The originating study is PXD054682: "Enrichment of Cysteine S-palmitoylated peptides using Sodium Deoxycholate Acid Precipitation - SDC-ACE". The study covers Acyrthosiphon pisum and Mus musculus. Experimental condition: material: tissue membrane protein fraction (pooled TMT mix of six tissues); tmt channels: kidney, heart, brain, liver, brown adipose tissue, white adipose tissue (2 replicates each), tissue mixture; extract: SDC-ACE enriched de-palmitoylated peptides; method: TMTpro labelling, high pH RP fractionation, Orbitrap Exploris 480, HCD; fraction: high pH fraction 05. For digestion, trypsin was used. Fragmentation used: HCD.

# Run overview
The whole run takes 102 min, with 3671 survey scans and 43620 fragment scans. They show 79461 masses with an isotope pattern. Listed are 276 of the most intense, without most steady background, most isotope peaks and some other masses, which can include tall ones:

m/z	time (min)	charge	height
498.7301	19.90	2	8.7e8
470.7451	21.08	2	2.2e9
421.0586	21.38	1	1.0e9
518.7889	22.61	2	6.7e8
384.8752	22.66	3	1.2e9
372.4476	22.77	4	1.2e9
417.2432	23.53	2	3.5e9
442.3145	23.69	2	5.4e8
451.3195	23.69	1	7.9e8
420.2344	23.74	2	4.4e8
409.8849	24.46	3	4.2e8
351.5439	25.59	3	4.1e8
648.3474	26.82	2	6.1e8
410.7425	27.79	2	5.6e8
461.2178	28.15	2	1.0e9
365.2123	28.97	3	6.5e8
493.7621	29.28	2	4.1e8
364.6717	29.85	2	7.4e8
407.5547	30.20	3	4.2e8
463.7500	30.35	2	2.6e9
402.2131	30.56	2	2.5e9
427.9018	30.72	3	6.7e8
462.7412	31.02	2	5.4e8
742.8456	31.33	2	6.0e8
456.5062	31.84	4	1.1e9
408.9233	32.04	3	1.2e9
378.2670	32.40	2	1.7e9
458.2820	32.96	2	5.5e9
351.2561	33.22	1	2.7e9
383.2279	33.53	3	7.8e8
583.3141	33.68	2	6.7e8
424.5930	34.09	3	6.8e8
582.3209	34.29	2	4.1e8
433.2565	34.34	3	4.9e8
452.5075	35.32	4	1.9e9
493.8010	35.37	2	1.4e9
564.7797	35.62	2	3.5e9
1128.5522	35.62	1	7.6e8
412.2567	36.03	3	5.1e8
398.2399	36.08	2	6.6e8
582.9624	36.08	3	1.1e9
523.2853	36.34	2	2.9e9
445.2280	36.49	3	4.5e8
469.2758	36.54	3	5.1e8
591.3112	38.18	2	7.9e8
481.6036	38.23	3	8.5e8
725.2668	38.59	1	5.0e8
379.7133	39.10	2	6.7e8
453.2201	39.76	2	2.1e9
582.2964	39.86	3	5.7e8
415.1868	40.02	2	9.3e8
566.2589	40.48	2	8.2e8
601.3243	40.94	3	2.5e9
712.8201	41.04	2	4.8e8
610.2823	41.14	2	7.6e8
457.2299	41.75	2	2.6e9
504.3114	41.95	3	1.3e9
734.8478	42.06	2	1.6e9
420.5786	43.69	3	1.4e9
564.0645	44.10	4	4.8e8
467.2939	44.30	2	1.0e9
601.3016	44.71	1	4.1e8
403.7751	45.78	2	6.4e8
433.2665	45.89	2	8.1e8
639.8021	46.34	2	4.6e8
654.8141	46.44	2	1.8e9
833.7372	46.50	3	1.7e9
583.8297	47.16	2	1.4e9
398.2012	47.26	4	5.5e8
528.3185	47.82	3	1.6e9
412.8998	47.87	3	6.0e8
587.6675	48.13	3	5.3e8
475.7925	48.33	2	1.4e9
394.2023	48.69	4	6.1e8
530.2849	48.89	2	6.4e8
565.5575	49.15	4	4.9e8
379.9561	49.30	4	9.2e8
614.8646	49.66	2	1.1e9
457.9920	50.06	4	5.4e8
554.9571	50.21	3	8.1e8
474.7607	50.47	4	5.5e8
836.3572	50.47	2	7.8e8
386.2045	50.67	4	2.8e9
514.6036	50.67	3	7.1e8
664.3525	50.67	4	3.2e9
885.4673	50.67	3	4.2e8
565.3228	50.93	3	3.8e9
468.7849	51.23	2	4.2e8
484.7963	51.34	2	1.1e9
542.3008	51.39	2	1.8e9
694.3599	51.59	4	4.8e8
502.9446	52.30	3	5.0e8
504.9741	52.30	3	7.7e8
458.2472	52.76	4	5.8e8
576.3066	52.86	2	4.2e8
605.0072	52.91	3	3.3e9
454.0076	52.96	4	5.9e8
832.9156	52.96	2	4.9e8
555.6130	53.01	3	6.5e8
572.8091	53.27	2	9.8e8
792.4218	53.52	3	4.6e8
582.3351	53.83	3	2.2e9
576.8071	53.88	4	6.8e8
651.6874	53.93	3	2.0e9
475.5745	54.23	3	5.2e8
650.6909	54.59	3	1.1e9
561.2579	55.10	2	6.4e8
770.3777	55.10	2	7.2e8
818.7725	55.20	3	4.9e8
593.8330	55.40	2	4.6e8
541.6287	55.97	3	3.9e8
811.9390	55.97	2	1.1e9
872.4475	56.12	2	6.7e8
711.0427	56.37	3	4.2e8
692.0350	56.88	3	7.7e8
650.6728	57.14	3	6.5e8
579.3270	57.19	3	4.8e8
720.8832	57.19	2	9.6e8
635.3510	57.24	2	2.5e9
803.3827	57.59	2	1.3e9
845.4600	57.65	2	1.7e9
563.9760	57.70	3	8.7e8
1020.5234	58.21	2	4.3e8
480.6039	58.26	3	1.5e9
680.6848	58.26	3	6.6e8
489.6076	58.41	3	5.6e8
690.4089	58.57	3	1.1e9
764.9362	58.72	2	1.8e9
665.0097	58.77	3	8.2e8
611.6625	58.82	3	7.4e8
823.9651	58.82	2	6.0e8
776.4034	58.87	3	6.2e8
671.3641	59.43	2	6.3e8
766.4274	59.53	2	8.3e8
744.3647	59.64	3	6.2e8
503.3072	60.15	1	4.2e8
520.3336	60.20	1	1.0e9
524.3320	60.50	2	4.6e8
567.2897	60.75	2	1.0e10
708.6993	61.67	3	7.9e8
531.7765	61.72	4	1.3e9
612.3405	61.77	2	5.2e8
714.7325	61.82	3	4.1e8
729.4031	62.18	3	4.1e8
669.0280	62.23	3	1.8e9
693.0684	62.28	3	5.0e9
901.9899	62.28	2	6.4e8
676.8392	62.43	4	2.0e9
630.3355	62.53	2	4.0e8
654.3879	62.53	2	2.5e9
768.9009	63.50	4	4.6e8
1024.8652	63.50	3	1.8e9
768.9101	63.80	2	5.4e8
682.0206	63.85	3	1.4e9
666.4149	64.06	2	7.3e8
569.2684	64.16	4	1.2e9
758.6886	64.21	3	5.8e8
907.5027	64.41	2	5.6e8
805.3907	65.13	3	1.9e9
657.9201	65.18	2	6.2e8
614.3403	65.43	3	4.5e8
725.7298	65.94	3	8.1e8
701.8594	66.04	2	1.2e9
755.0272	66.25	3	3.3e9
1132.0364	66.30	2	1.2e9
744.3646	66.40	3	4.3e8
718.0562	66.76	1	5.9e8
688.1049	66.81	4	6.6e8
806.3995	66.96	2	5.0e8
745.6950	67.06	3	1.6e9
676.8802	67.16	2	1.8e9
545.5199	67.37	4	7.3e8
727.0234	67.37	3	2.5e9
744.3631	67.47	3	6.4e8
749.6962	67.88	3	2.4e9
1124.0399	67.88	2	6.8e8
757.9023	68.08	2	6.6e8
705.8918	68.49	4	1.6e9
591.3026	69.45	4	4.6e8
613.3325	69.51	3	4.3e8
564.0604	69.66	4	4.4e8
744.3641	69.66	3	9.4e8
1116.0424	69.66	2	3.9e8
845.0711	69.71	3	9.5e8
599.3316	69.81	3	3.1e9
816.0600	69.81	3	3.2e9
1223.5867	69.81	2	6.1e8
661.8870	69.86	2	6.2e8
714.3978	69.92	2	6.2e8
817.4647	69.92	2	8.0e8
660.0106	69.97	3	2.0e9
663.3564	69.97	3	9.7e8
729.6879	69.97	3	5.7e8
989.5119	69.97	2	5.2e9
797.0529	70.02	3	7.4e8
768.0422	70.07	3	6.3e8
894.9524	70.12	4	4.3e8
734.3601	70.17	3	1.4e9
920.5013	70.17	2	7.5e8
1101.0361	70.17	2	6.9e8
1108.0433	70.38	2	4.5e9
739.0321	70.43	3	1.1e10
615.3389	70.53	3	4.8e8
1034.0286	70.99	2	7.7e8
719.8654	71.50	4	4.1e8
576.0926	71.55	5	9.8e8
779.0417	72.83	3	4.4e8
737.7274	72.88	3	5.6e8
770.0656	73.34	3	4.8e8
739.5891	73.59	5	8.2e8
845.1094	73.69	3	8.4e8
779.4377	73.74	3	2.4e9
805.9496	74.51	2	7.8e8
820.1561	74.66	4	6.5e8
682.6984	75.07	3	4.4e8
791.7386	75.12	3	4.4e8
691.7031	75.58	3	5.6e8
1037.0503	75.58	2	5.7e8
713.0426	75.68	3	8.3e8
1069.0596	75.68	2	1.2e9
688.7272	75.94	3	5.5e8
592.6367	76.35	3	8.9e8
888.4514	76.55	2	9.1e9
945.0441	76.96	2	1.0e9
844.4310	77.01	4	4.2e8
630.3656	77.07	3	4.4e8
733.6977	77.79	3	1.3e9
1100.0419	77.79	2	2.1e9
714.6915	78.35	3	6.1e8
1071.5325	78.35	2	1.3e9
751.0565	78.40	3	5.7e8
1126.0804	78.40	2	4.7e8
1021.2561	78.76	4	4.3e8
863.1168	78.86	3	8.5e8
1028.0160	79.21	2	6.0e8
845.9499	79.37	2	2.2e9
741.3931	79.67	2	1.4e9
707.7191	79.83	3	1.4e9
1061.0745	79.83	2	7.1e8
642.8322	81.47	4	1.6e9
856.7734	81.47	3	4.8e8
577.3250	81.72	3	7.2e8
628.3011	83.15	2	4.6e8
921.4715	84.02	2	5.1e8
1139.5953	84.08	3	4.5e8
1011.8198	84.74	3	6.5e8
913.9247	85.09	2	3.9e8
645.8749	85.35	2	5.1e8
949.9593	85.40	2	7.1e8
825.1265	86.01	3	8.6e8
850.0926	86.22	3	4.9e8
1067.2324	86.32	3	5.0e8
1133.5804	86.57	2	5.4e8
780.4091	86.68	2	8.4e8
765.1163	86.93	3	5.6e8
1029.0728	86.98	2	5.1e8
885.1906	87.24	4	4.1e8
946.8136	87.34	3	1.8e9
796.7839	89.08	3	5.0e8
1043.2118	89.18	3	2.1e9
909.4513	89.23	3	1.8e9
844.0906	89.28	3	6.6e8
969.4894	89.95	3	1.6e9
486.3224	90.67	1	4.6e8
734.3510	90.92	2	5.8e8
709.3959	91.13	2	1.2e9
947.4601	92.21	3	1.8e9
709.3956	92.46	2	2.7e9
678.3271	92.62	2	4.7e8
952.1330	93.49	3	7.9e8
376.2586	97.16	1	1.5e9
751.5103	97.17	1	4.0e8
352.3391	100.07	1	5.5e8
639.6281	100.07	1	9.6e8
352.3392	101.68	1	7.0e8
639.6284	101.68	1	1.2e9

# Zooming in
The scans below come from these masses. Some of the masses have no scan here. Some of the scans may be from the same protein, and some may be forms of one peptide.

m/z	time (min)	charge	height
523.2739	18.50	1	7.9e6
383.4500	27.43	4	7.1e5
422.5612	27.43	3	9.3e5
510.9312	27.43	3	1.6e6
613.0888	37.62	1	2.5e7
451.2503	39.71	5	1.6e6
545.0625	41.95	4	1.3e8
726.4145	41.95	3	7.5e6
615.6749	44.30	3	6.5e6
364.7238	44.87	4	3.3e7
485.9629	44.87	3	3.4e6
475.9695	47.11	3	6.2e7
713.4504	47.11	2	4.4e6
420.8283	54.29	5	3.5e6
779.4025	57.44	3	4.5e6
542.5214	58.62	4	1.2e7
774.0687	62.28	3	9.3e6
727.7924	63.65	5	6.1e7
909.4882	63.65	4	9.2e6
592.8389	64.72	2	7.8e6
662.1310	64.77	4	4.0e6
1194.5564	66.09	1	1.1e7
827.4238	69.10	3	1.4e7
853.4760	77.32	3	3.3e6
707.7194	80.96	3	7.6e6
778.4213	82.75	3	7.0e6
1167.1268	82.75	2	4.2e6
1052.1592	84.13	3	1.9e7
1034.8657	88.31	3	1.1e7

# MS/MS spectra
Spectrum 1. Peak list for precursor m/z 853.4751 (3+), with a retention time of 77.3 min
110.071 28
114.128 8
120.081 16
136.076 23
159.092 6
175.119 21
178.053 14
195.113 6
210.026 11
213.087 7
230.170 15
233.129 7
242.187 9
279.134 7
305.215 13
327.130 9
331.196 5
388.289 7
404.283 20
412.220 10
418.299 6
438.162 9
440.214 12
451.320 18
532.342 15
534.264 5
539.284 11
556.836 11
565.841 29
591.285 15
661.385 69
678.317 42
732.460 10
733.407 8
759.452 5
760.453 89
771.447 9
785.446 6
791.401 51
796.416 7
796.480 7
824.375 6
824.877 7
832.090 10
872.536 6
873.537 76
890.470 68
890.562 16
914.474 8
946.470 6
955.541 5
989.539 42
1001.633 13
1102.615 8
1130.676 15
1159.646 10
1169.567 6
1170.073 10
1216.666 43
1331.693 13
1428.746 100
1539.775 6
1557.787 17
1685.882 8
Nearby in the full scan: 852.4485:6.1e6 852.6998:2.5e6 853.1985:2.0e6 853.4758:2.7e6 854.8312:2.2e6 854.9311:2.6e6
Peptide call: VQEVLK[TMTpro]EPDGGLVVLSGGGTSGR (very strong)
Protein: Glucokinase regulatory protein (Gckr, Q91X44)
Labelled peaks: 175.12 (y1), 534.26 (y6), 591.29 (y7), 678.32 (y8), 791.40 (y9), 890.47 (y10), 989.54 (y11), 1102.62 (y12), 1159.65 (y13), 1216.67 (y14), 1331.69 (y15), 1428.75 (y16), 1557.79 (y17), 1001.63 (b6), 1130.68 (b7), 565.84 (b7^2), 785.45 (b12^2), 1539.78 (y17-H2O), 556.84 (b7-H2O^2), 213.09 (int. PD), 327.13 (int. PDGG), 440.21 (int. PDGGL), 539.28 (int. PDGGLV), 305.22 (tag ion)

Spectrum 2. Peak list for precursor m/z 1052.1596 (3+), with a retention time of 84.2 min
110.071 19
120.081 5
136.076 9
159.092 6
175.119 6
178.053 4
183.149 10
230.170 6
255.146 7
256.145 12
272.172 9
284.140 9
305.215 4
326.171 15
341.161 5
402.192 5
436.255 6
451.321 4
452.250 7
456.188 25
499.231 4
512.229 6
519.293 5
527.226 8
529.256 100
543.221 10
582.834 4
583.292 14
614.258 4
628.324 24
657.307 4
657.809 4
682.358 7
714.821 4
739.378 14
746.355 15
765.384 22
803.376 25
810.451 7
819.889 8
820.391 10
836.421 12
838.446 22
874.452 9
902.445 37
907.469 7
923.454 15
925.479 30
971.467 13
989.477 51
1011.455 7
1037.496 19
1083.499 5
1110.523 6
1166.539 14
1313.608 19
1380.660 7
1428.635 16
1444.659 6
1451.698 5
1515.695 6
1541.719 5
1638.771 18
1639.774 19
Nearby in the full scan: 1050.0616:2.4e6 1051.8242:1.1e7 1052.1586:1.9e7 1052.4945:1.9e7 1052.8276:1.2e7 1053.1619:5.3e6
Peptide call: [TMTpro]-MM[Oxidation]YGVSPWGDAPIDFENSAHVPC[Carbamidomethyl]PR via the M+1 peak (moderate); alternatively [TMTpro]-M[Oxidation]MYGVSPWGDAPIDFENSAHVPC[Carbamidomethyl]PR via the M+1 peak (very weak)
The site of the modification is ambiguous.
Protein: Acetyl-CoA carboxylase 1 (Acaca, Q5SWU9)
Labelled peaks, assuming the first: 175.12 (y1), 272.17 (y2), 529.26 (y4), 628.32 (y5), 765.38 (y6), 836.42 (y7), 923.45 (y8), 1037.50 (y9), 1166.54 (y10), 1313.61 (y11), 657.31 (y11^2), 1428.64 (y12), 714.82 (y12^2), 1541.72 (y13), 1638.77 (y14), 819.89 (y14^2), 436.26 (b1), 583.29 (b2), 746.36 (b3), 803.38 (b4), 902.45 (b5), 989.48 (b6), 1444.66 (b10), 1515.70 (b11), 255.15 (y2-NH3), 512.23 (y4-NH3), 519.29 (b2-CH4SO), 682.36 (b3-CH4SO), 739.38 (b4-CH4SO), 838.45 (b5-CH4SO), 925.48 (b6-CH4SO), 971.47 (b6-H2O), 1380.66 (b10-CH4SO), 1451.70 (b11-CH4SO), 874.45 (a5), 256.15 (int. PW-CO), 284.14 (int. PW), 326.17 (int. PID), 341.16 (int. PWG), 456.19 (int. PWGD), 527.23 (int. PWGDA), 110.07 (H immonium), 120.08 (F immonium), 136.08 (Y immonium), 159.09 (W immonium), 305.22 (tag ion), 657.81 (y11^2 M+1), 820.39 (y14^2 M+1), 1639.77 (y14 M+1)

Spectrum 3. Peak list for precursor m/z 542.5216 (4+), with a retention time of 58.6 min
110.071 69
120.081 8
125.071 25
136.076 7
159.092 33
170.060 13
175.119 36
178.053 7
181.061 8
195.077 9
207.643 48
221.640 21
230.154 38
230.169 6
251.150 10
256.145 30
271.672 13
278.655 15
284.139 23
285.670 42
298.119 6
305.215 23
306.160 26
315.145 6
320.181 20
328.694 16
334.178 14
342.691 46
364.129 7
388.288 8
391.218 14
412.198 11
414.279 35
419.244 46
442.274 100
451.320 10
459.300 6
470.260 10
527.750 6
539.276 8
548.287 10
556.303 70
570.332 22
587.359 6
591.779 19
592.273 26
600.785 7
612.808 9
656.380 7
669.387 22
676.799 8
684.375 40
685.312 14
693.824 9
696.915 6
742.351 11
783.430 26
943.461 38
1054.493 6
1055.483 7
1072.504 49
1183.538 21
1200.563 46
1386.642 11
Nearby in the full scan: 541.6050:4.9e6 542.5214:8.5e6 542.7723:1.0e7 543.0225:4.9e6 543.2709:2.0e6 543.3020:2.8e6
Peptide call: [TMTpro]-HQNPWQEC[Carbamidomethyl]NLHLMR (very strong)
Protein: Lipoyl amidotransferase LIPT1, mitochondrial (Lipt1, Q8VCM4)
Labelled peaks: 175.12 (y1), 306.16 (y2), 419.24 (y3), 556.30 (y4), 278.66 (y4^2), 669.39 (y5), 783.43 (y6), 943.46 (y7), 1072.50 (y8), 1200.56 (y9), 600.79 (y9^2), 1386.64 (y10), 693.82 (y10^2), 742.35 (y11^2), 442.27 (b1), 221.64 (b1^2), 570.33 (b2), 285.67 (b2^2), 684.38 (b3), 342.69 (b3^2), 391.22 (b4^2), 548.29 (b6^2), 612.81 (b7^2), 539.28 (y4-NH3), 1054.49 (y8-H2O), 1055.48 (y8-NH3), 527.75 (y8-H2O^2), 1183.54 (y9-NH3), 591.78 (y9-H2O^2), 592.27 (y9-NH3^2), 685.31 (y10-NH3^2), 334.18 (b3-NH3^2), 414.28 (a1), 656.38 (a3), 251.15 (int. LH), 256.15 (int. PW-CO), 284.14 (int. PW), 315.15 (int. WQ), 412.20 (int. PWQ), 110.07 (H immonium), 159.09 (W immonium), 305.22 (tag ion)

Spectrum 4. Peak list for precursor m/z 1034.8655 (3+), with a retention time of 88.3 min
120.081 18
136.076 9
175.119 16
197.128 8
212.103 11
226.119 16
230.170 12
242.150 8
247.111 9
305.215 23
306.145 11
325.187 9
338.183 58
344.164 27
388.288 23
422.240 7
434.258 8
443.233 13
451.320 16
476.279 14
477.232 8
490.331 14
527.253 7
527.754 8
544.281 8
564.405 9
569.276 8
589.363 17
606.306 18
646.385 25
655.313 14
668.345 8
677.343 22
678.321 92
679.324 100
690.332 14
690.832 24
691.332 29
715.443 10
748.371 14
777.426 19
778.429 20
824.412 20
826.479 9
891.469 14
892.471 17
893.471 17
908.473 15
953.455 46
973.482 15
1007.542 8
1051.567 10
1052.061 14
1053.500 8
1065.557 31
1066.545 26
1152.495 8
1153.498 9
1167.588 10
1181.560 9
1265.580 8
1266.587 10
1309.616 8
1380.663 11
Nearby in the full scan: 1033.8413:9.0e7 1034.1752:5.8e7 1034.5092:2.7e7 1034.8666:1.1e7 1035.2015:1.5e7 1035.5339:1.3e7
Peptide call: [TMTpro]-EGDAFELTC[Carbamidomethyl]EAIGK[TMTpro]PQPVM[Oxidation]VTW (moderate); alternatively [TMTpro]-EGDAFELTC[Carbamidomethyl]EAIGK[TMTpro]PQP[Oxidation]VMVTW (very weak)
The site of the modification is ambiguous.
Protein: Cell adhesion molecule 1 (Cadm1, Q8R5M8)
Labelled peaks, assuming the first: 306.15 (y2), 748.37 (y6), 973.48 (y8), 434.26 (b1), 606.31 (b3), 677.34 (b4), 824.41 (b5), 953.46 (b6), 1066.55 (b7), 1167.59 (b8), 1065.56 (b14^2), 1309.62 (b9-H2O), 242.15 (int. AIG), 325.19 (int. QPV), 344.16 (int. PVM[Oxidation]), 422.24 (int. PQPV), 443.23 (int. PVM[Oxidation]V), 544.28 (int. PVM[Oxidation]VT), 569.28 (int. PQPVM[Oxidation]), 668.35 (int. PQPVM[Oxidation]V), 715.44 (int. GK[TMTpro]PQ), 120.08 (F immonium), 305.22 (tag ion)

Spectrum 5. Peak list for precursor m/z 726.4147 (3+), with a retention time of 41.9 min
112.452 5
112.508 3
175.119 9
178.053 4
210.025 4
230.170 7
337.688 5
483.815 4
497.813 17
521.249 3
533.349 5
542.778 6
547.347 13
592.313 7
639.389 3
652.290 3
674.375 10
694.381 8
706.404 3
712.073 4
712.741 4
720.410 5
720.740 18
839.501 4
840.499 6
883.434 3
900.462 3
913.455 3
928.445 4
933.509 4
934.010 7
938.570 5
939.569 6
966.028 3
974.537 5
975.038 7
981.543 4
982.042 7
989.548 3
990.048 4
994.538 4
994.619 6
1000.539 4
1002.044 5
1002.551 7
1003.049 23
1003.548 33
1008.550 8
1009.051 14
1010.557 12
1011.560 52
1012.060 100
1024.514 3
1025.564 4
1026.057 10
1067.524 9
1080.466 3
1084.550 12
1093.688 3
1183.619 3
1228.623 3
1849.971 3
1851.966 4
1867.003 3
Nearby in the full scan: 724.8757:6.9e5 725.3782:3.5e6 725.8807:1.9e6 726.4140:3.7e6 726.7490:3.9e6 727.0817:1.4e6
Peptide call: [TMTpro]-K[TMTpro]AGEVPSPEAGRNTR (strong)
Protein: Mitochondrial fission process protein 1 (Mtfp1, Q9CRB8)
Labelled peaks: 175.12 (y1), 674.38 (y6), 337.69 (y6^2), 900.46 (y8), 1084.55 (y10), 542.78 (y10^2), 1183.62 (y11), 592.31 (y11^2), 994.62 (b4), 497.81 (b4^2), 1093.69 (b5), 547.35 (b5^2), 639.39 (b7^2), 883.43 (y8-NH3), 1067.52 (y10-NH3), 720.41 (precursor-H2O^3), 720.74 (precursor-NH3^3)

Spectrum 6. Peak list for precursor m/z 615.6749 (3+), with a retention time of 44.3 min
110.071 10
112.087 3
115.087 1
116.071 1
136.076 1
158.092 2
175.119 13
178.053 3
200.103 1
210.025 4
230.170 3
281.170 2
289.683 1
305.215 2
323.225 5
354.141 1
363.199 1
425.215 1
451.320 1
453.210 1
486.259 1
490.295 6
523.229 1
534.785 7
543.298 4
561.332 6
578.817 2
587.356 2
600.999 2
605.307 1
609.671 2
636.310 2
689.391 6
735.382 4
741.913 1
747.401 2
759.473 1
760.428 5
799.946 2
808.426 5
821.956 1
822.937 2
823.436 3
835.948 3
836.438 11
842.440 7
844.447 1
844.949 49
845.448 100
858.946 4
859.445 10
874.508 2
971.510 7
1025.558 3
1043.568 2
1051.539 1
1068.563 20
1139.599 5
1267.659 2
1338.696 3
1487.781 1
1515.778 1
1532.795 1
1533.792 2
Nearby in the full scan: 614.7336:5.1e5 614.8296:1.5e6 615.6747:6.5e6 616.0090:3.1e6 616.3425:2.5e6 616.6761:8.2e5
Peptide call: [TMTpro]-GQAQAPPRVIC[Carbamidomethyl]TSR (very strong)
Protein: Myelin-associated glycoprotein (Mag, P20917)
Labelled peaks: 175.12 (y1), 363.20 (y3), 523.23 (y4), 636.31 (y5), 735.38 (y6), 543.30 (y9^2), 578.82 (y10^2), 490.30 (b2), 561.33 (b3), 689.39 (b4), 760.43 (b5), 741.91 (b11^2), 835.95 (b13^2), 158.09 (y1-NH3), 971.51 (y8-NH3), 486.26 (y8-NH3^2), 1068.56 (y9-NH3), 534.79 (y9-NH3^2), 1139.60 (y10-NH3), 1267.66 (y11-NH3), 1338.70 (y12-NH3), 609.67 (precursor-H2O^3), 112.09 (R-NH3 immonium), 305.22 (tag ion)

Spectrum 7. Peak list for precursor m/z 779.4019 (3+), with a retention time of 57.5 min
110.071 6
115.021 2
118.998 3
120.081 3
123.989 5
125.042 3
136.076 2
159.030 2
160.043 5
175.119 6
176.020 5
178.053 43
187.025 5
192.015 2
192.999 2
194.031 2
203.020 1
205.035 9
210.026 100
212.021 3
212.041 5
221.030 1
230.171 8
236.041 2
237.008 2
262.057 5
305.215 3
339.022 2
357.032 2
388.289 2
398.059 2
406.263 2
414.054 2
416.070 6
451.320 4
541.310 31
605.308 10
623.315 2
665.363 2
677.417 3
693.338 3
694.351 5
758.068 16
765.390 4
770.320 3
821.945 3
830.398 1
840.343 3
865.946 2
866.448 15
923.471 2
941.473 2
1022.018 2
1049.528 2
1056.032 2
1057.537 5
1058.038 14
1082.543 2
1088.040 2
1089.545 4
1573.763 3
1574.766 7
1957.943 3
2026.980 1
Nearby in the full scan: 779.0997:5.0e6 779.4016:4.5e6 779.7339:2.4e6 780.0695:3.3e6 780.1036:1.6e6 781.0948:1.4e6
Peptide call: [TMTpro]-TC[Carbamidomethyl]VFEK[TMTpro]ENDPSVM[Oxidation]R (strong)
Protein: Acetyl-CoA carboxylase 1 (Acaca, Q5SWU9)
Labelled peaks: 175.12 (y1), 605.31 (y5), 406.26 (b1), 665.36 (b3), 941.47 (b5), 866.45 (b9^2), 541.31 (y5-CH4SO), 923.47 (b5-H2O), 758.07 (precursor-CH4SO^3), 120.08 (F immonium), 305.22 (tag ion)

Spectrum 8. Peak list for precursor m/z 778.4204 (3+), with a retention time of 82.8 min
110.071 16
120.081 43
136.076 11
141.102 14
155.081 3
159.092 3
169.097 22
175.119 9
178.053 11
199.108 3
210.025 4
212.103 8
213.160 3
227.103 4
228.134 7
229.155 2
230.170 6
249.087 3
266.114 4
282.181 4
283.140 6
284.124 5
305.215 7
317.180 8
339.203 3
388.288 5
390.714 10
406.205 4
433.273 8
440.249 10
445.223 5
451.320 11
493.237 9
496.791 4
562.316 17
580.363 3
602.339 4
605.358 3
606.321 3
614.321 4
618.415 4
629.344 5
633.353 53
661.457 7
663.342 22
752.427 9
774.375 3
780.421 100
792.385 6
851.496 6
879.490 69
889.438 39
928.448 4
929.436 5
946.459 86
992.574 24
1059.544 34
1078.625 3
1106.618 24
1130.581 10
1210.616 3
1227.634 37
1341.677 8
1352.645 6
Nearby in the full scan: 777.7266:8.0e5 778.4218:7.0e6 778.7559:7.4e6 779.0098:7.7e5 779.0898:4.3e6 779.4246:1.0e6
Peptide call: [TMTpro]-QEAFVLNPAIGPEGLSGSSR (very strong)
Protein: Glucokinase regulatory protein (Gckr, Q91X44)
Labelled peaks: 175.12 (y1), 406.21 (y4), 493.24 (y5), 606.32 (y6), 663.34 (y7), 792.39 (y8), 889.44 (y9), 445.22 (y9^2), 946.46 (y10), 1059.54 (y11), 1130.58 (y12), 1227.63 (y13), 614.32 (y13^2), 1341.68 (y14), 433.27 (b1), 562.32 (b2), 633.35 (b3), 780.42 (b4), 879.49 (b5), 992.57 (b6), 1106.62 (b7), 774.38 (y8-H2O), 928.45 (y10-H2O), 929.44 (y10-NH3), 1210.62 (y13-NH3), 605.36 (a3), 752.43 (a4), 851.50 (a5), 1078.63 (a7), 141.10 (int. PA-CO), 155.08 (int. GP), 169.10 (int. PA), 199.11 (int. PE-CO), 212.10 (int. NP), 213.16 (int. VL), 227.10 (int. PE), 228.13 (int. LN), 266.11 (int. GPE-H2O), 282.18 (int. PAI), 283.14 (int. NPA), 284.12 (int. GPE), 339.20 (int. PAIG), 120.08 (F immonium), 305.22 (tag ion)

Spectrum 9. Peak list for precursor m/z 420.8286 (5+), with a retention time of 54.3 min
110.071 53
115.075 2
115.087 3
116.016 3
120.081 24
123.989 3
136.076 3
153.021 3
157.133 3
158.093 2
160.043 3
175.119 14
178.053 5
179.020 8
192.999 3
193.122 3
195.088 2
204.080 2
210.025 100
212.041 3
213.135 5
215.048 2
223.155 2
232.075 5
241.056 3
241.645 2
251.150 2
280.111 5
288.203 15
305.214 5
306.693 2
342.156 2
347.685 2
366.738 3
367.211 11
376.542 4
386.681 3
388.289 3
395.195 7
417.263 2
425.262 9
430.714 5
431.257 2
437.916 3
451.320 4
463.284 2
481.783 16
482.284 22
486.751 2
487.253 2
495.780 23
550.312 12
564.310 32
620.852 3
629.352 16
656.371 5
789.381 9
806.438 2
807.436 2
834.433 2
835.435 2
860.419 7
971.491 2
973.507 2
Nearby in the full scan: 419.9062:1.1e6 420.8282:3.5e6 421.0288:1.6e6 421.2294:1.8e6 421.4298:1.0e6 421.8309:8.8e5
Peptide call: [TMTpro]-TGLREEHLAC[Carbamidomethyl]FGHLR (very strong)
Protein: Coiled-coil domain-containing protein 97 (Ccdc97, Q9DBT3)
Labelled peaks: 175.12 (y1), 288.20 (y2), 425.26 (y3), 213.14 (y3^2), 482.28 (y4), 241.65 (y4^2), 629.35 (y5), 789.38 (y6), 395.20 (y6^2), 860.42 (y7), 430.71 (y7^2), 973.51 (y8), 487.25 (y8^2), 463.28 (b2), 366.74 (b4^2), 431.26 (b5^2), 495.78 (b6^2), 564.31 (b7^2), 376.54 (b7^3), 620.85 (b8^2), 656.37 (b9^2), 437.92 (b9^3), 158.09 (y1-NH3), 386.68 (y6-NH3^2), 195.09 (int. GH), 204.08 (int. AC[Carbamidomethyl]-CO), 223.16 (int. HL-CO), 232.08 (int. AC[Carbamidomethyl]), 251.15 (int. HL), 342.16 (int. FGH), 110.07 (H immonium), 120.08 (F immonium), 305.21 (tag ion)

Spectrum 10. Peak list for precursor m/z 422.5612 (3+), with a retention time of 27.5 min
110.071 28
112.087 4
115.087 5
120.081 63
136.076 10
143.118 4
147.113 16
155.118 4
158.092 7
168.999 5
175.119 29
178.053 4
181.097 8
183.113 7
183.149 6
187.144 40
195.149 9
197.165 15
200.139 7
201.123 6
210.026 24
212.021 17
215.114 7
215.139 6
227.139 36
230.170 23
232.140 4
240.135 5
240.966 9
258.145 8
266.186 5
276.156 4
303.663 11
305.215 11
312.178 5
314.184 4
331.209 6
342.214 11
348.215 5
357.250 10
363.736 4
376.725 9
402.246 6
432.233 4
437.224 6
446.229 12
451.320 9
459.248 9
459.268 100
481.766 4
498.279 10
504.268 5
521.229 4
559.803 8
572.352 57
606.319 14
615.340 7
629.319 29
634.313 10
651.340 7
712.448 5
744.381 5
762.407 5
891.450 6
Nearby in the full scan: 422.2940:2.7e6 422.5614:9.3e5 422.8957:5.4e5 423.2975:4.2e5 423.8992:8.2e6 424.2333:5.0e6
Peptide call: no reliable match

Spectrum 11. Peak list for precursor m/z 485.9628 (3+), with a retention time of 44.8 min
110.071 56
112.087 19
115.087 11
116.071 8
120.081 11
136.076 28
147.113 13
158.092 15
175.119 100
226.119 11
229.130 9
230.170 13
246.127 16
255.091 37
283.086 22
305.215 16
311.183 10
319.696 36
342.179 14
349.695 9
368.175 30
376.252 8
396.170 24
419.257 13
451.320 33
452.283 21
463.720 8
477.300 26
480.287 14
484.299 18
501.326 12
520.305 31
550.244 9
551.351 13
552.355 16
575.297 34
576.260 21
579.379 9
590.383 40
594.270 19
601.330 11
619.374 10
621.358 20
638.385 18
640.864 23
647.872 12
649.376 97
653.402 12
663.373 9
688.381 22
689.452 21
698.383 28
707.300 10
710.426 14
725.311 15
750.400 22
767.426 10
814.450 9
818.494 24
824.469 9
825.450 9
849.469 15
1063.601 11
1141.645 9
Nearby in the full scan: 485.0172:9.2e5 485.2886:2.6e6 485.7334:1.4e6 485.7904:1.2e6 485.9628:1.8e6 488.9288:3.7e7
Peptide call: [TMTpro]-ATLVEHGIRR (very strong)
Protein: Acetyl-CoA carboxylase 1 (Acaca, Q5SWU9)
Labelled peaks: 175.12 (y1), 501.33 (y4), 638.39 (y5), 319.70 (y5^2), 767.43 (y6), 376.25 (b1), 477.30 (b2), 590.38 (b3), 689.45 (b4), 818.49 (b5), 158.09 (y1-NH3), 484.30 (y4-NH3), 621.36 (y5-NH3), 311.18 (y5-NH3^2), 750.40 (y6-NH3), 849.47 (y7-NH3), 1063.60 (y9-NH3), 480.29 (precursor-NH3^3), 110.07 (H immonium), 112.09 (R-NH3 immonium), 305.22 (tag ion)

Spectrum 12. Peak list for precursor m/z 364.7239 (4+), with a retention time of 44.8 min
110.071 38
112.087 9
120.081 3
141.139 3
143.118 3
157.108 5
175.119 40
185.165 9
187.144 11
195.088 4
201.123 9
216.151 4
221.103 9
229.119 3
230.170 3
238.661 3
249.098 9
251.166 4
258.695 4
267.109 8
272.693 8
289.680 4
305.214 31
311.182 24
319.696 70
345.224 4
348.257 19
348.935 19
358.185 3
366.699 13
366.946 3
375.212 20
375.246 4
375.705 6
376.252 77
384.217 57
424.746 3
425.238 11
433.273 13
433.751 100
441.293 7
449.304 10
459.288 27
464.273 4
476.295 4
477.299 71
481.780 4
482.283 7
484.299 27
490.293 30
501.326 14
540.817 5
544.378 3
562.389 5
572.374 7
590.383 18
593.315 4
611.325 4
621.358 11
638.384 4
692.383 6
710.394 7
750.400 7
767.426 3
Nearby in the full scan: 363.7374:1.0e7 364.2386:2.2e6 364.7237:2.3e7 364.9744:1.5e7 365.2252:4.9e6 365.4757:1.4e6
The same neutral mass as scan 11, in a different charge state and at about the same time. The peaks in common include scan 11's b1, b2, b3, y1, y4, y5, y5^2 and y6.
Peptide call: [TMTpro]-ATLVEHGIRR (very strong)
Protein: Acetyl-CoA carboxylase 1 (Acaca, Q5SWU9)
Labelled peaks: 175.12 (y1), 501.33 (y4), 251.17 (y4^2), 638.38 (y5), 319.70 (y5^2), 767.43 (y6), 384.22 (y6^2), 433.75 (y7^2), 490.29 (y8^2), 540.82 (y9^2), 376.25 (b1), 477.30 (b2), 590.38 (b3), 157.11 (y1-H2O), 484.30 (y4-NH3), 621.36 (y5-NH3), 311.18 (y5-NH3^2), 750.40 (y6-NH3), 375.21 (y6-H2O^2), 375.71 (y6-NH3^2), 424.75 (y7-H2O^2), 425.24 (y7-NH3^2), 481.78 (y8-NH3^2), 459.29 (b2-H2O), 572.37 (b3-H2O), 348.26 (a1), 449.30 (a2), 562.39 (a3), 195.09 (int. HG), 201.12 (int. VE-CO), 229.12 (int. VE), 249.10 (int. EH-H2O), 267.11 (int. EH), 464.27 (int. HGIR), 110.07 (H immonium), 112.09 (R-NH3 immonium), 305.21 (tag ion)

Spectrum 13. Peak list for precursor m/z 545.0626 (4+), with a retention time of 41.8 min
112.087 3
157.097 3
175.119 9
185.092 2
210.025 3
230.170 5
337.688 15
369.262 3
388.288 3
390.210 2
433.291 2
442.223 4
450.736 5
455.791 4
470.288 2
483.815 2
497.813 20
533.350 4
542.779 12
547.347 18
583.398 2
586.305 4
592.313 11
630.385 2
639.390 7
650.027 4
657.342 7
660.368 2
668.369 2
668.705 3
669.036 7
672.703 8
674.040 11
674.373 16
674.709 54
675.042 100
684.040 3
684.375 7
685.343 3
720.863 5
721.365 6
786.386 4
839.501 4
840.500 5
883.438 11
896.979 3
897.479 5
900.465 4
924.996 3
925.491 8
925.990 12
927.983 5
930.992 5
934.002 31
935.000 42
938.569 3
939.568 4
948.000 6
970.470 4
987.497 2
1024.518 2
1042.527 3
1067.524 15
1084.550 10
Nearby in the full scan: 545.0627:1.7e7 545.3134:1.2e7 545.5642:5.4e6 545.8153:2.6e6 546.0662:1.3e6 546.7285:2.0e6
The same neutral mass as scan 5, at another charge and at about the same time. Recurring here: scan 5's b7^2, y1, y6, y6^2, y8, y10, y10^2 and y11^2.
Peptide call: [TMTpro]-K[TMTpro]AGEVPSPEAGRNTR (very strong)
Protein: Mitochondrial fission process protein 1 (Mtfp1, Q9CRB8)
Labelled peaks: 175.12 (y1), 390.21 (y3), 674.37 (y6), 337.69 (y6^2), 900.47 (y8), 450.74 (y8^2), 987.50 (y9), 1084.55 (y10), 542.78 (y10^2), 592.31 (y11^2), 685.34 (y13^2), 720.86 (y14^2), 369.26 (b1^2), 433.29 (b3^2), 497.81 (b4^2), 547.35 (b5^2), 639.39 (b7^2), 586.31 (y5-NH3), 657.34 (y6-NH3), 786.39 (y7-NH3), 883.44 (y8-NH3), 442.22 (y8-NH3^2), 970.47 (y9-NH3), 1067.52 (y10-NH3), 630.39 (b7-H2O^2), 112.09 (R-NH3 immonium), 721.37 (y14^2 M+1)

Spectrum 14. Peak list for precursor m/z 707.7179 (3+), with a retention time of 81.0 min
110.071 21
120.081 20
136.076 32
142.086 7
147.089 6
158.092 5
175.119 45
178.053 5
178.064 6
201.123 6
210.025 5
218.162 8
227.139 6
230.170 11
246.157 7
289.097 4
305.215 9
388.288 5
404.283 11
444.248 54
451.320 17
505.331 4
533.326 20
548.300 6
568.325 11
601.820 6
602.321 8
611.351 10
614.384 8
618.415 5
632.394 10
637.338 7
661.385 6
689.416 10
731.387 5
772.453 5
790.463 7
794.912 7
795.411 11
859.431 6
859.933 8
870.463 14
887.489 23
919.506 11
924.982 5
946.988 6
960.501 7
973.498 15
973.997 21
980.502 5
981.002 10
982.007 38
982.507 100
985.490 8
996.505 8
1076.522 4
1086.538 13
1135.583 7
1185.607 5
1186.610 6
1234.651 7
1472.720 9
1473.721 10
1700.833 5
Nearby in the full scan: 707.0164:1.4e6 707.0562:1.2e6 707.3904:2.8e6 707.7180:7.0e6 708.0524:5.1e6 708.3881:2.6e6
Peptide call: [TMTpro]-VEVGTEVTDYRFFVR (very strong)
Protein: Acetyl-CoA carboxylase 1 (Acaca, Q5SWU9)
Labelled peaks: 175.12 (y1), 568.33 (y4), 887.49 (y6), 444.25 (y6^2), 601.82 (y9^2), 794.91 (y13^2), 859.43 (y14^2), 404.28 (b1), 533.33 (b2), 632.39 (b3), 689.42 (b4), 790.46 (b5), 919.51 (b6), 1234.65 (b9), 158.09 (y1-NH3), 870.46 (y6-NH3), 985.49 (y7-NH3), 1086.54 (y8-NH3), 1185.61 (y9-NH3), 1472.72 (y12-NH3), 1700.83 (y14-NH3), 614.38 (b3-H2O), 772.45 (b5-H2O), 505.33 (a2), 201.12 (int. VT), 120.08 (F immonium), 136.08 (Y immonium), 305.22 (tag ion), 602.32 (y9^2 M+1), 795.41 (y13^2 M+1), 859.93 (y14^2 M+1), 1186.61 (y9-NH3 M+1), 1473.72 (y12-NH3 M+1)

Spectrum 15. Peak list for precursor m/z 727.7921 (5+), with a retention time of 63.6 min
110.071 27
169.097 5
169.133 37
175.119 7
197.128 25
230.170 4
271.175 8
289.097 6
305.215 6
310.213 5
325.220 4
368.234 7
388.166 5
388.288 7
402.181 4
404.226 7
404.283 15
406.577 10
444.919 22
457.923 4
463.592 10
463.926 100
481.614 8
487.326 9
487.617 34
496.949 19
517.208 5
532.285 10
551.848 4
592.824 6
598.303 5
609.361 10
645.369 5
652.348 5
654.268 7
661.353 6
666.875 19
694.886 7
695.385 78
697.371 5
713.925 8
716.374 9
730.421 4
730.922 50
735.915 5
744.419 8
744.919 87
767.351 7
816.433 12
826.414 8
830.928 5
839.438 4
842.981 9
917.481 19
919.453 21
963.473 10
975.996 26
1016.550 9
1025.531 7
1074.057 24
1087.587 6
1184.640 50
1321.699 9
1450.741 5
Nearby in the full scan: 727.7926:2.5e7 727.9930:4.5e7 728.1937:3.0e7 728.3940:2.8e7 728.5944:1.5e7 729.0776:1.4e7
Peptide call: [TMTpro]-VHK[TMTpro]EDDGVPVIC[Carbamidomethyl]QVEHPAVTGNLQTQR (very strong)
Protein: Cell adhesion molecule 1 (Cadm1, Q8R5M8)
Labelled peaks: 175.12 (y1), 404.23 (y3), 532.29 (y4), 645.37 (y5), 816.43 (y7), 917.48 (y8), 1016.55 (y9), 1087.59 (y10), 1184.64 (y11), 592.82 (y11^2), 1321.70 (y12), 661.35 (y12^2), 1450.74 (y13), 839.44 (y15^2), 919.45 (y16^2), 976.00 (y17^2), 1025.53 (y18^2), 1074.06 (y19^2), 716.37 (y19^3), 404.28 (b1), 271.18 (b2^2), 487.33 (b3^2), 325.22 (b3^3), 551.85 (b4^2), 368.23 (b4^3), 609.36 (b5^2), 406.58 (b5^3), 666.88 (b6^2), 444.92 (b6^3), 695.39 (b7^2), 463.93 (b7^3), 744.92 (b8^2), 496.95 (b8^3), 842.98 (b10^2), 652.35 (y12-H2O^2), 830.93 (y15-NH3^2), 735.92 (b8-H2O^2), 169.10 (int. PA), 169.13 (int. VP-CO), 197.13 (int. VP), 289.10 (int. C[Carbamidomethyl]Q), 310.21 (int. PVI), 388.17 (int. C[Carbamidomethyl]QV), 402.18 (int. IC[Carbamidomethyl]Q), 517.21 (int. C[Carbamidomethyl]QVE), 598.30 (int. PVIC[Carbamidomethyl]Q), 697.37 (int. PVIC[Carbamidomethyl]QV), 110.07 (H immonium), 305.22 (tag ion)

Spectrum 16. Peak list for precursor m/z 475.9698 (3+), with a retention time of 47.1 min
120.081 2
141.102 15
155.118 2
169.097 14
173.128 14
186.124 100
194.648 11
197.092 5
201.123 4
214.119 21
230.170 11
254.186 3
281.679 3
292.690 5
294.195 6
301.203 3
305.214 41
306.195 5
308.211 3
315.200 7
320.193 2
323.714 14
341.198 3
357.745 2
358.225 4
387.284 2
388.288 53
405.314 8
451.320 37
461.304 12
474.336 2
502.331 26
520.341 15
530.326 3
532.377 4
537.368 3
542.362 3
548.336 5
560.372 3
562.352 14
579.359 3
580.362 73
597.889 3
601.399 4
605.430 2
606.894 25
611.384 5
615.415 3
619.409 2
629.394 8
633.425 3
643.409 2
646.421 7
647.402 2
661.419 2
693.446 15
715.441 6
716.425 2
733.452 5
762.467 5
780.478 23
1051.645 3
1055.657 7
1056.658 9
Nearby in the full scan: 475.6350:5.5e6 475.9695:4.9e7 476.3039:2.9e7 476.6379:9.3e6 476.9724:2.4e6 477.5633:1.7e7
Peptide call: NVK[TMTpro]SLEK[TMTpro] (very strong)
Protein: Small ribosomal subunit protein uS10 (Rps20, P60867)
Labelled peaks: 451.32 (y1), 580.36 (y2), 693.45 (y3), 780.48 (y4), 606.89 (y5^2), 214.12 (b2), 646.42 (b3), 323.71 (b3^2), 733.45 (b4), 562.35 (y2-H2O), 281.68 (y2-H2O^2), 762.47 (y4-H2O), 597.89 (y5-H2O^2), 197.09 (b2-NH3), 629.39 (b3-NH3), 315.20 (b3-NH3^2), 715.44 (b4-H2O), 716.43 (b4-NH3), 358.23 (b4-H2O^2), 186.12 (a2), 173.13 (int. SL-CO), 201.12 (int. SL), 502.33 (int. K[TMTpro]S-H2O), 520.34 (int. K[TMTpro]S), 532.38 (int. VK[TMTpro]), 601.40 (int. VK[TMTpro]S-H2O), 615.42 (int. K[TMTpro]SL-H2O), 619.41 (int. VK[TMTpro]S), 633.43 (int. K[TMTpro]SL), 305.21 (tag ion)

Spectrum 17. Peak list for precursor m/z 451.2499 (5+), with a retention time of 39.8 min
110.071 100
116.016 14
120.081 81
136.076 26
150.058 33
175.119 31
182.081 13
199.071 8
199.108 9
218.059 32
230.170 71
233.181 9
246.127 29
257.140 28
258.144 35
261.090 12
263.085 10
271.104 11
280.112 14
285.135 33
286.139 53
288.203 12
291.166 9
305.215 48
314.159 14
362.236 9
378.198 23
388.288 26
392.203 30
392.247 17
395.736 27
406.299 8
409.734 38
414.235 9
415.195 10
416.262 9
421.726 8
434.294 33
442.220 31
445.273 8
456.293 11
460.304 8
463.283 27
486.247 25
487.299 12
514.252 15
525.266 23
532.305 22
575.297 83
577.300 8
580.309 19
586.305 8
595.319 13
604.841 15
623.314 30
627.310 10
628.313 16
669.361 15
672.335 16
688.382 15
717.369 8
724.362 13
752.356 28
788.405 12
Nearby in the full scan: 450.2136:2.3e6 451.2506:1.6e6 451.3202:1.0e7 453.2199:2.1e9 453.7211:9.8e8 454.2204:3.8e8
Peptide call: [TMTpro]-GRYHPEEC[Carbamidomethyl]K[TMTpro]ALQR (very strong)
Protein: Beta-1,4-galactosyltransferase 4 (B4galt4, Q9JJ04)
Labelled peaks: 175.12 (y1), 416.26 (y3), 487.30 (y4), 460.30 (y5^2), 604.84 (y7^2), 669.36 (y8^2), 362.24 (b1), 409.73 (b4^2), 110.07 (H immonium), 136.08 (Y immonium), 305.22 (tag ion)

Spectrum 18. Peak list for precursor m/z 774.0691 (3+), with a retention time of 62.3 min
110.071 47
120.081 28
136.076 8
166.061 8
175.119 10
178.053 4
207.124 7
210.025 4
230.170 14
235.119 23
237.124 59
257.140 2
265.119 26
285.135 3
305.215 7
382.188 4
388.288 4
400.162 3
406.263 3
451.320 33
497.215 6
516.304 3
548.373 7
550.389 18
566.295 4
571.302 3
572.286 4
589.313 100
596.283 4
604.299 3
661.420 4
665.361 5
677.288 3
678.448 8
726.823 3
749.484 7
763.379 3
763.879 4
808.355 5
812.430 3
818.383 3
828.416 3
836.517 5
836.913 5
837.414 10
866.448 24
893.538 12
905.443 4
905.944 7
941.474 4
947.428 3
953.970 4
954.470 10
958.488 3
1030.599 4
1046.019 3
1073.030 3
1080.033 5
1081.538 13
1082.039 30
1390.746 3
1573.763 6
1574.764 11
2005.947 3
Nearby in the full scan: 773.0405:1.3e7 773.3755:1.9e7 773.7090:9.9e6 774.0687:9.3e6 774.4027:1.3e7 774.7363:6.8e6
Compared with scan 7, this peptide measures about 16.00 Da lighter. The peaks in common include scan 7's b1, b3, b5, b9^2 and y1. Shifted by that mass: scan 7's y5 to 589.31.
Peptide call: [TMTpro]-TC[Carbamidomethyl]VFEK[TMTpro]ENDPSVMR (very strong)
Protein: Acetyl-CoA carboxylase 1 (Acaca, Q5SWU9)
Labelled peaks: 175.12 (y1), 589.31 (y5), 818.38 (y7), 947.43 (y8), 828.42 (y11^2), 406.26 (b1), 566.30 (b2), 665.36 (b3), 812.43 (b4), 941.47 (b5), 866.45 (b9^2), 958.49 (b11^2), 571.30 (y5-H2O), 572.29 (y5-NH3), 120.08 (F immonium), 305.22 (tag ion)

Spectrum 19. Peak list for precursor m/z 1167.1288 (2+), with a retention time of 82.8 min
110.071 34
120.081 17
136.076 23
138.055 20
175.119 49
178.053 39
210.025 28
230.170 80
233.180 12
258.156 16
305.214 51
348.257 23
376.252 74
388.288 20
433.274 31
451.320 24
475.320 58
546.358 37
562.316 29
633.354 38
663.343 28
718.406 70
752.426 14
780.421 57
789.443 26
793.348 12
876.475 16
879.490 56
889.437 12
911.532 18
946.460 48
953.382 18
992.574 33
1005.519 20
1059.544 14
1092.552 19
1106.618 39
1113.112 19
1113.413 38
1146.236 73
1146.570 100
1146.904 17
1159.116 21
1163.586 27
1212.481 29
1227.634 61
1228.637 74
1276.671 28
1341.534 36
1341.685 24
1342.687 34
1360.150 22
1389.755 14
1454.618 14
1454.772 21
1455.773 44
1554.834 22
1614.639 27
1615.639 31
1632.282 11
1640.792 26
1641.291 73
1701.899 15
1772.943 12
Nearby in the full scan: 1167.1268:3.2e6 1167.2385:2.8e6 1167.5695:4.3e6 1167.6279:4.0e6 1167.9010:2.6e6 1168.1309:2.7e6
The same neutral mass as scan 8, at another charge and at about the same time. Recurring here: that scan's b7, y1, y7, y9, y10, y11, y13 and y14.
Peptide call: [TMTpro]-QEAFVLNPAIGPEGLSGSSR (very strong)
Protein: Glucokinase regulatory protein (Gckr, Q91X44)
Labelled peaks: 175.12 (y1), 663.34 (y7), 889.44 (y9), 946.46 (y10), 1059.54 (y11), 1227.63 (y13), 1341.69 (y14), 1454.77 (y15), 433.27 (b1), 562.32 (b2), 633.35 (b3), 780.42 (b4), 879.49 (b5), 992.57 (b6), 1106.62 (b7), 752.43 (a4), 120.08 (F immonium), 305.21 (tag ion), 1228.64 (y13 M+1), 1342.69 (y14 M+1)

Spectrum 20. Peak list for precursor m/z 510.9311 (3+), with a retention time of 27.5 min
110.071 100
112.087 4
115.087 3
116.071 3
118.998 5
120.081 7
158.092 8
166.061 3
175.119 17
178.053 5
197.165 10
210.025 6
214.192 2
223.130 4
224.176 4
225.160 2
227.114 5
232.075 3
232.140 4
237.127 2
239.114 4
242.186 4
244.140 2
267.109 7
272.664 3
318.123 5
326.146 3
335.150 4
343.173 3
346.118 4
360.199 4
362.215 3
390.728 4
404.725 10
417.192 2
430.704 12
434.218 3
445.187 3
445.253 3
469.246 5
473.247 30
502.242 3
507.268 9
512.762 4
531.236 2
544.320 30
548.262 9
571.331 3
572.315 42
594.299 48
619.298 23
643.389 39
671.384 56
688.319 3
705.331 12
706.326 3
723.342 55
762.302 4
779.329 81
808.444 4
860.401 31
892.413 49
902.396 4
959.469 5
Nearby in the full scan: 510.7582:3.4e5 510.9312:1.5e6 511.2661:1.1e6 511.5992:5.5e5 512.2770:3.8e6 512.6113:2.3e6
Peptide call: SRTQVVHESFQGR (very strong)
Protein: Myelin-associated glycoprotein (Mag, P20917)
Labelled peaks: 175.12 (y1), 232.14 (y2), 360.20 (y3), 507.27 (y4), 594.30 (y5), 723.34 (y6), 860.40 (y7), 430.70 (y7^2), 959.47 (y8), 244.14 (b2), 473.25 (b4), 237.13 (b4^2), 572.32 (b5), 671.38 (b6), 808.44 (b7), 404.73 (b7^2), 469.25 (b8^2), 512.76 (b9^2), 158.09 (y1-NH3), 343.17 (y3-NH3), 705.33 (y6-H2O), 227.11 (b2-NH3), 445.25 (a4), 544.32 (a5), 643.39 (a6), 239.11 (int. HE-CO), 267.11 (int. HE), 110.07 (H immonium), 112.09 (R-NH3 immonium), 120.08 (F immonium)

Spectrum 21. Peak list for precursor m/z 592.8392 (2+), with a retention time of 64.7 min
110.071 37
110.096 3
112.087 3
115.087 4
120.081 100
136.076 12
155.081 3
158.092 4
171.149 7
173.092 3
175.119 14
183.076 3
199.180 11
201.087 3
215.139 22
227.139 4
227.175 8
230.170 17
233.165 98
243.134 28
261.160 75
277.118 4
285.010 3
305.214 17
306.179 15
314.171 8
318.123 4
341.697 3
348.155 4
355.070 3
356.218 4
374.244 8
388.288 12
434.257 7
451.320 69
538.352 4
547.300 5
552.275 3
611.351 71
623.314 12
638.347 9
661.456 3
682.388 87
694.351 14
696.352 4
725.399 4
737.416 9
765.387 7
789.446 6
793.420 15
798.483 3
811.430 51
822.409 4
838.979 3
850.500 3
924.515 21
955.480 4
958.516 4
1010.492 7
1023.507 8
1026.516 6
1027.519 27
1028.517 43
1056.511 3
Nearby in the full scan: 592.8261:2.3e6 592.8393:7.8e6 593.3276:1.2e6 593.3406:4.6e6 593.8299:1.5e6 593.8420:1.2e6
Peptide call: FLIEAC[Carbamidomethyl]K[TMTpro] (weak); alternatively FLLEAC[Carbamidomethyl]K[TMTpro] (weak)
Mass alone cannot separate the I and L versions.
Protein: Glutaminase kidney isoform, mitochondrial (Gls, D3Z7P3) (or a close relative)
Labelled peaks, assuming the first: 451.32 (y1), 611.35 (y2), 682.39 (y3), 811.43 (y4), 924.52 (y5), 261.16 (b2), 374.24 (b3), 793.42 (y4-H2O), 233.17 (a2), 173.09 (int. EA-CO), 183.08 (int. EA-H2O), 199.18 (int. LI-CO), 201.09 (int. EA), 215.14 (int. IE-CO), 227.18 (int. LI), 243.13 (int. IE), 314.17 (int. IEA), 356.22 (int. LIE), 120.08 (F immonium), 305.21 (tag ion)

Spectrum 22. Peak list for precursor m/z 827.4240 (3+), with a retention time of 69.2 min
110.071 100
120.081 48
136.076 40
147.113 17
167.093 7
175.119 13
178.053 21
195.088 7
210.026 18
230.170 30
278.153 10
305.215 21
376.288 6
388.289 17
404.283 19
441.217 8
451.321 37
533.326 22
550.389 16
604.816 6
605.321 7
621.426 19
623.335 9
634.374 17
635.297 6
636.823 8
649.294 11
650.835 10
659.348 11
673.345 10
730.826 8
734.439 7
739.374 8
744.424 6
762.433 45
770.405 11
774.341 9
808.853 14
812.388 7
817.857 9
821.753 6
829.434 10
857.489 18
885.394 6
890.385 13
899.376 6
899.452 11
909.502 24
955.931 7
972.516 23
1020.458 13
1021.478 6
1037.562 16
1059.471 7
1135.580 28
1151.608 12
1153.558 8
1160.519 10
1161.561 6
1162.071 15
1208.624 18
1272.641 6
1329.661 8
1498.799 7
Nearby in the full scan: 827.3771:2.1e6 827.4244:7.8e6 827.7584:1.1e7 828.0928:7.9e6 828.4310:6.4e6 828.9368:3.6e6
Peptide call: [TMTpro]-VETQFQNGHYDK[TMTpro]C[Carbamidomethyl]VF (very strong)
Protein: Acetyl-CoA carboxylase 1 (Acaca, Q5SWU9)
Labelled peaks: 857.49 (y4), 972.52 (y5), 1135.58 (y6), 1272.64 (y7), 636.82 (y7^2), 1329.66 (y8), 404.28 (b1), 533.33 (b2), 634.37 (b3), 762.43 (b4), 909.50 (b5), 1037.56 (b6), 1151.61 (b7), 1208.62 (b8), 673.35 (b9^2), 812.39 (b11^2), 744.42 (b4-H2O), 376.29 (a1), 734.44 (a4), 821.75 (precursor-NH3^3), 167.09 (int. GH-CO), 195.09 (int. GH), 110.07 (H immonium), 120.08 (F immonium), 136.08 (Y immonium), 305.22 (tag ion)

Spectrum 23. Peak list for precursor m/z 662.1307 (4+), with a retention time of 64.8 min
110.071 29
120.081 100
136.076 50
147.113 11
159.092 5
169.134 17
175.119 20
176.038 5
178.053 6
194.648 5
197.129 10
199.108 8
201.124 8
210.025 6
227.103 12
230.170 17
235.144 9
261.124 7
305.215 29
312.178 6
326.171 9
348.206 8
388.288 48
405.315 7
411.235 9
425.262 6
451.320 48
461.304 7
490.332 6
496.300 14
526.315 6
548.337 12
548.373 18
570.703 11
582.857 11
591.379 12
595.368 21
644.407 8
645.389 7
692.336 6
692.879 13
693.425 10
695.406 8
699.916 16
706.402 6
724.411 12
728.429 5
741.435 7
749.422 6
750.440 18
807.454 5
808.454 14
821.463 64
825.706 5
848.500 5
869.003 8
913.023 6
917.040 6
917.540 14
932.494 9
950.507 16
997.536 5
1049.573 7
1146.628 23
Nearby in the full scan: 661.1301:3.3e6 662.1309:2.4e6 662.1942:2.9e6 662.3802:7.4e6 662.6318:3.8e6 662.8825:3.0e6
Peptide call: [Acetyl]-AFK[TMTpro]DTGK[TMTpro]TPVEPEVAIHR (very strong)
Protein: Small ribosomal subunit protein uS10 (Rps20, P60867)
Labelled peaks: 175.12 (y1), 312.18 (y2), 425.26 (y3), 496.30 (y4), 595.37 (y5), 724.41 (y6), 821.46 (y7), 411.24 (y7^2), 950.51 (y8), 1049.57 (y9), 1146.63 (y10), 869.00 (y13^2), 261.12 (b2), 693.43 (b3), 808.45 (b4), 699.92 (b7^2), 750.44 (b8^2), 848.50 (b10^2), 913.02 (b11^2), 706.40 (y6-H2O), 932.49 (y8-H2O), 741.44 (b8-H2O^2), 169.13 (int. PV-CO), 197.13 (int. PV), 199.11 (int. TP), 227.10 (int. EP), 326.17 (int. PVE), 490.33 (int. GK[TMTpro]), 548.34 (int. K[TMTpro]D), 591.38 (int. TGK[TMTpro]), 695.41 (int. FK[TMTpro]D), 110.07 (H immonium), 120.08 (F immonium), 305.22 (tag ion)

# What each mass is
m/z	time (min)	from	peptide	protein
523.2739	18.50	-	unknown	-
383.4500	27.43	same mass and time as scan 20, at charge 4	SRTQVVHESFQGR	Mag
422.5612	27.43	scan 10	unknown	-
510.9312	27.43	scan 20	SRTQVVHESFQGR	Mag
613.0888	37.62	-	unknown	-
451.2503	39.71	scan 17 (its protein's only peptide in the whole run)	[TMTpro]-GRYHPEEC[Carbamidomethyl]K[TMTpro]ALQR	B4galt4 (rests on one peptide)
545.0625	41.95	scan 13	[TMTpro]-K[TMTpro]AGEVPSPEAGRNTR	Mtfp1
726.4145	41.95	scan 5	[TMTpro]-K[TMTpro]AGEVPSPEAGRNTR	Mtfp1
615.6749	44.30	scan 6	[TMTpro]-GQAQAPPRVIC[Carbamidomethyl]TSR	Mag
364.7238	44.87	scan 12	[TMTpro]-ATLVEHGIRR	Acaca
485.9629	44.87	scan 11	[TMTpro]-ATLVEHGIRR	Acaca
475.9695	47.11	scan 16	NVK[TMTpro]SLEK[TMTpro]	Rps20
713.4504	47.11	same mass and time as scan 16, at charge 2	NVK[TMTpro]SLEK[TMTpro]	Rps20
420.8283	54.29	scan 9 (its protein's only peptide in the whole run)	[TMTpro]-TGLREEHLAC[Carbamidomethyl]FGHLR	Ccdc97 (rests on one peptide)
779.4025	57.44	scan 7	[TMTpro]-TC[Carbamidomethyl]VFEK[TMTpro]ENDPSVM[Oxidation]R	Acaca
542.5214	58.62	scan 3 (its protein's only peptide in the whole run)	[TMTpro]-HQNPWQEC[Carbamidomethyl]NLHLMR	Lipt1 (rests on one peptide)
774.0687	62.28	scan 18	[TMTpro]-TC[Carbamidomethyl]VFEK[TMTpro]ENDPSVMR	Acaca
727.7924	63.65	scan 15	[TMTpro]-VHK[TMTpro]EDDGVPVIC[Carbamidomethyl]QVEHPAVTGNLQTQR	Cadm1
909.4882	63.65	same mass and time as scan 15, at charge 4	[TMTpro]-VHK[TMTpro]EDDGVPVIC[Carbamidomethyl]QVEHPAVTGNLQTQR	Cadm1
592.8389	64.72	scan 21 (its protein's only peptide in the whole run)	FLIEAC[Carbamidomethyl]K[TMTpro] (I or L uncertain)	Gls (or a close relative) (rests on one peptide)
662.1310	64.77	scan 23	[Acetyl]-AFK[TMTpro]DTGK[TMTpro]TPVEPEVAIHR	Rps20
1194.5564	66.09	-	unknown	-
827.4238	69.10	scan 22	[TMTpro]-VETQFQNGHYDK[TMTpro]C[Carbamidomethyl]VF	Acaca
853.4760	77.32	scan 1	VQEVLK[TMTpro]EPDGGLVVLSGGGTSGR	Gckr
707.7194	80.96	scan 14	[TMTpro]-VEVGTEVTDYRFFVR	Acaca
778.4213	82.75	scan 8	[TMTpro]-QEAFVLNPAIGPEGLSGSSR	Gckr
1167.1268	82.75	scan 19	[TMTpro]-QEAFVLNPAIGPEGLSGSSR	Gckr
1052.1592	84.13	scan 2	[TMTpro]-MM[Oxidation]YGVSPWGDAPIDFENSAHVPC[Carbamidomethyl]PR via the M+1 peak (site uncertain)	Acaca
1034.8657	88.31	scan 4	[TMTpro]-EGDAFELTC[Carbamidomethyl]EAIGK[TMTpro]PQPVM[Oxidation]VTW (site uncertain)	Cadm1

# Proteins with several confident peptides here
- Scans 1, 8 and 19: 2 peptides of Glucokinase regulatory protein (Gckr, Q91X44). These scans cover residues 90-112 and 240-259 of its 623 residues.
- Scans 2, 7, 11, 12, 14, 18 and 22: 5 peptides of Acetyl-CoA carboxylase 1 (Acaca, Q5SWU9). These scans cover residues 477-501, 741-754, 996-1010, 1316-1325 and 1409-1423 of its 2345 residues.
- Scans 4 and 15: 2 peptides of Cell adhesion molecule 1 (Cadm1, Q8R5M8). These scans cover residues 212-238 and 262-283 of its 456 residues.
- Scans 6 and 20: 2 peptides of Myelin-associated glycoprotein (Mag, P20917). These scans cover residues 76-88 and 478-491 of its 627 residues.
- Scans 16 and 23: 2 peptides of Small ribosomal subunit protein uS10 (Rps20, P60867). These scans cover residues 2-19 and 28-34 of its 119 residues.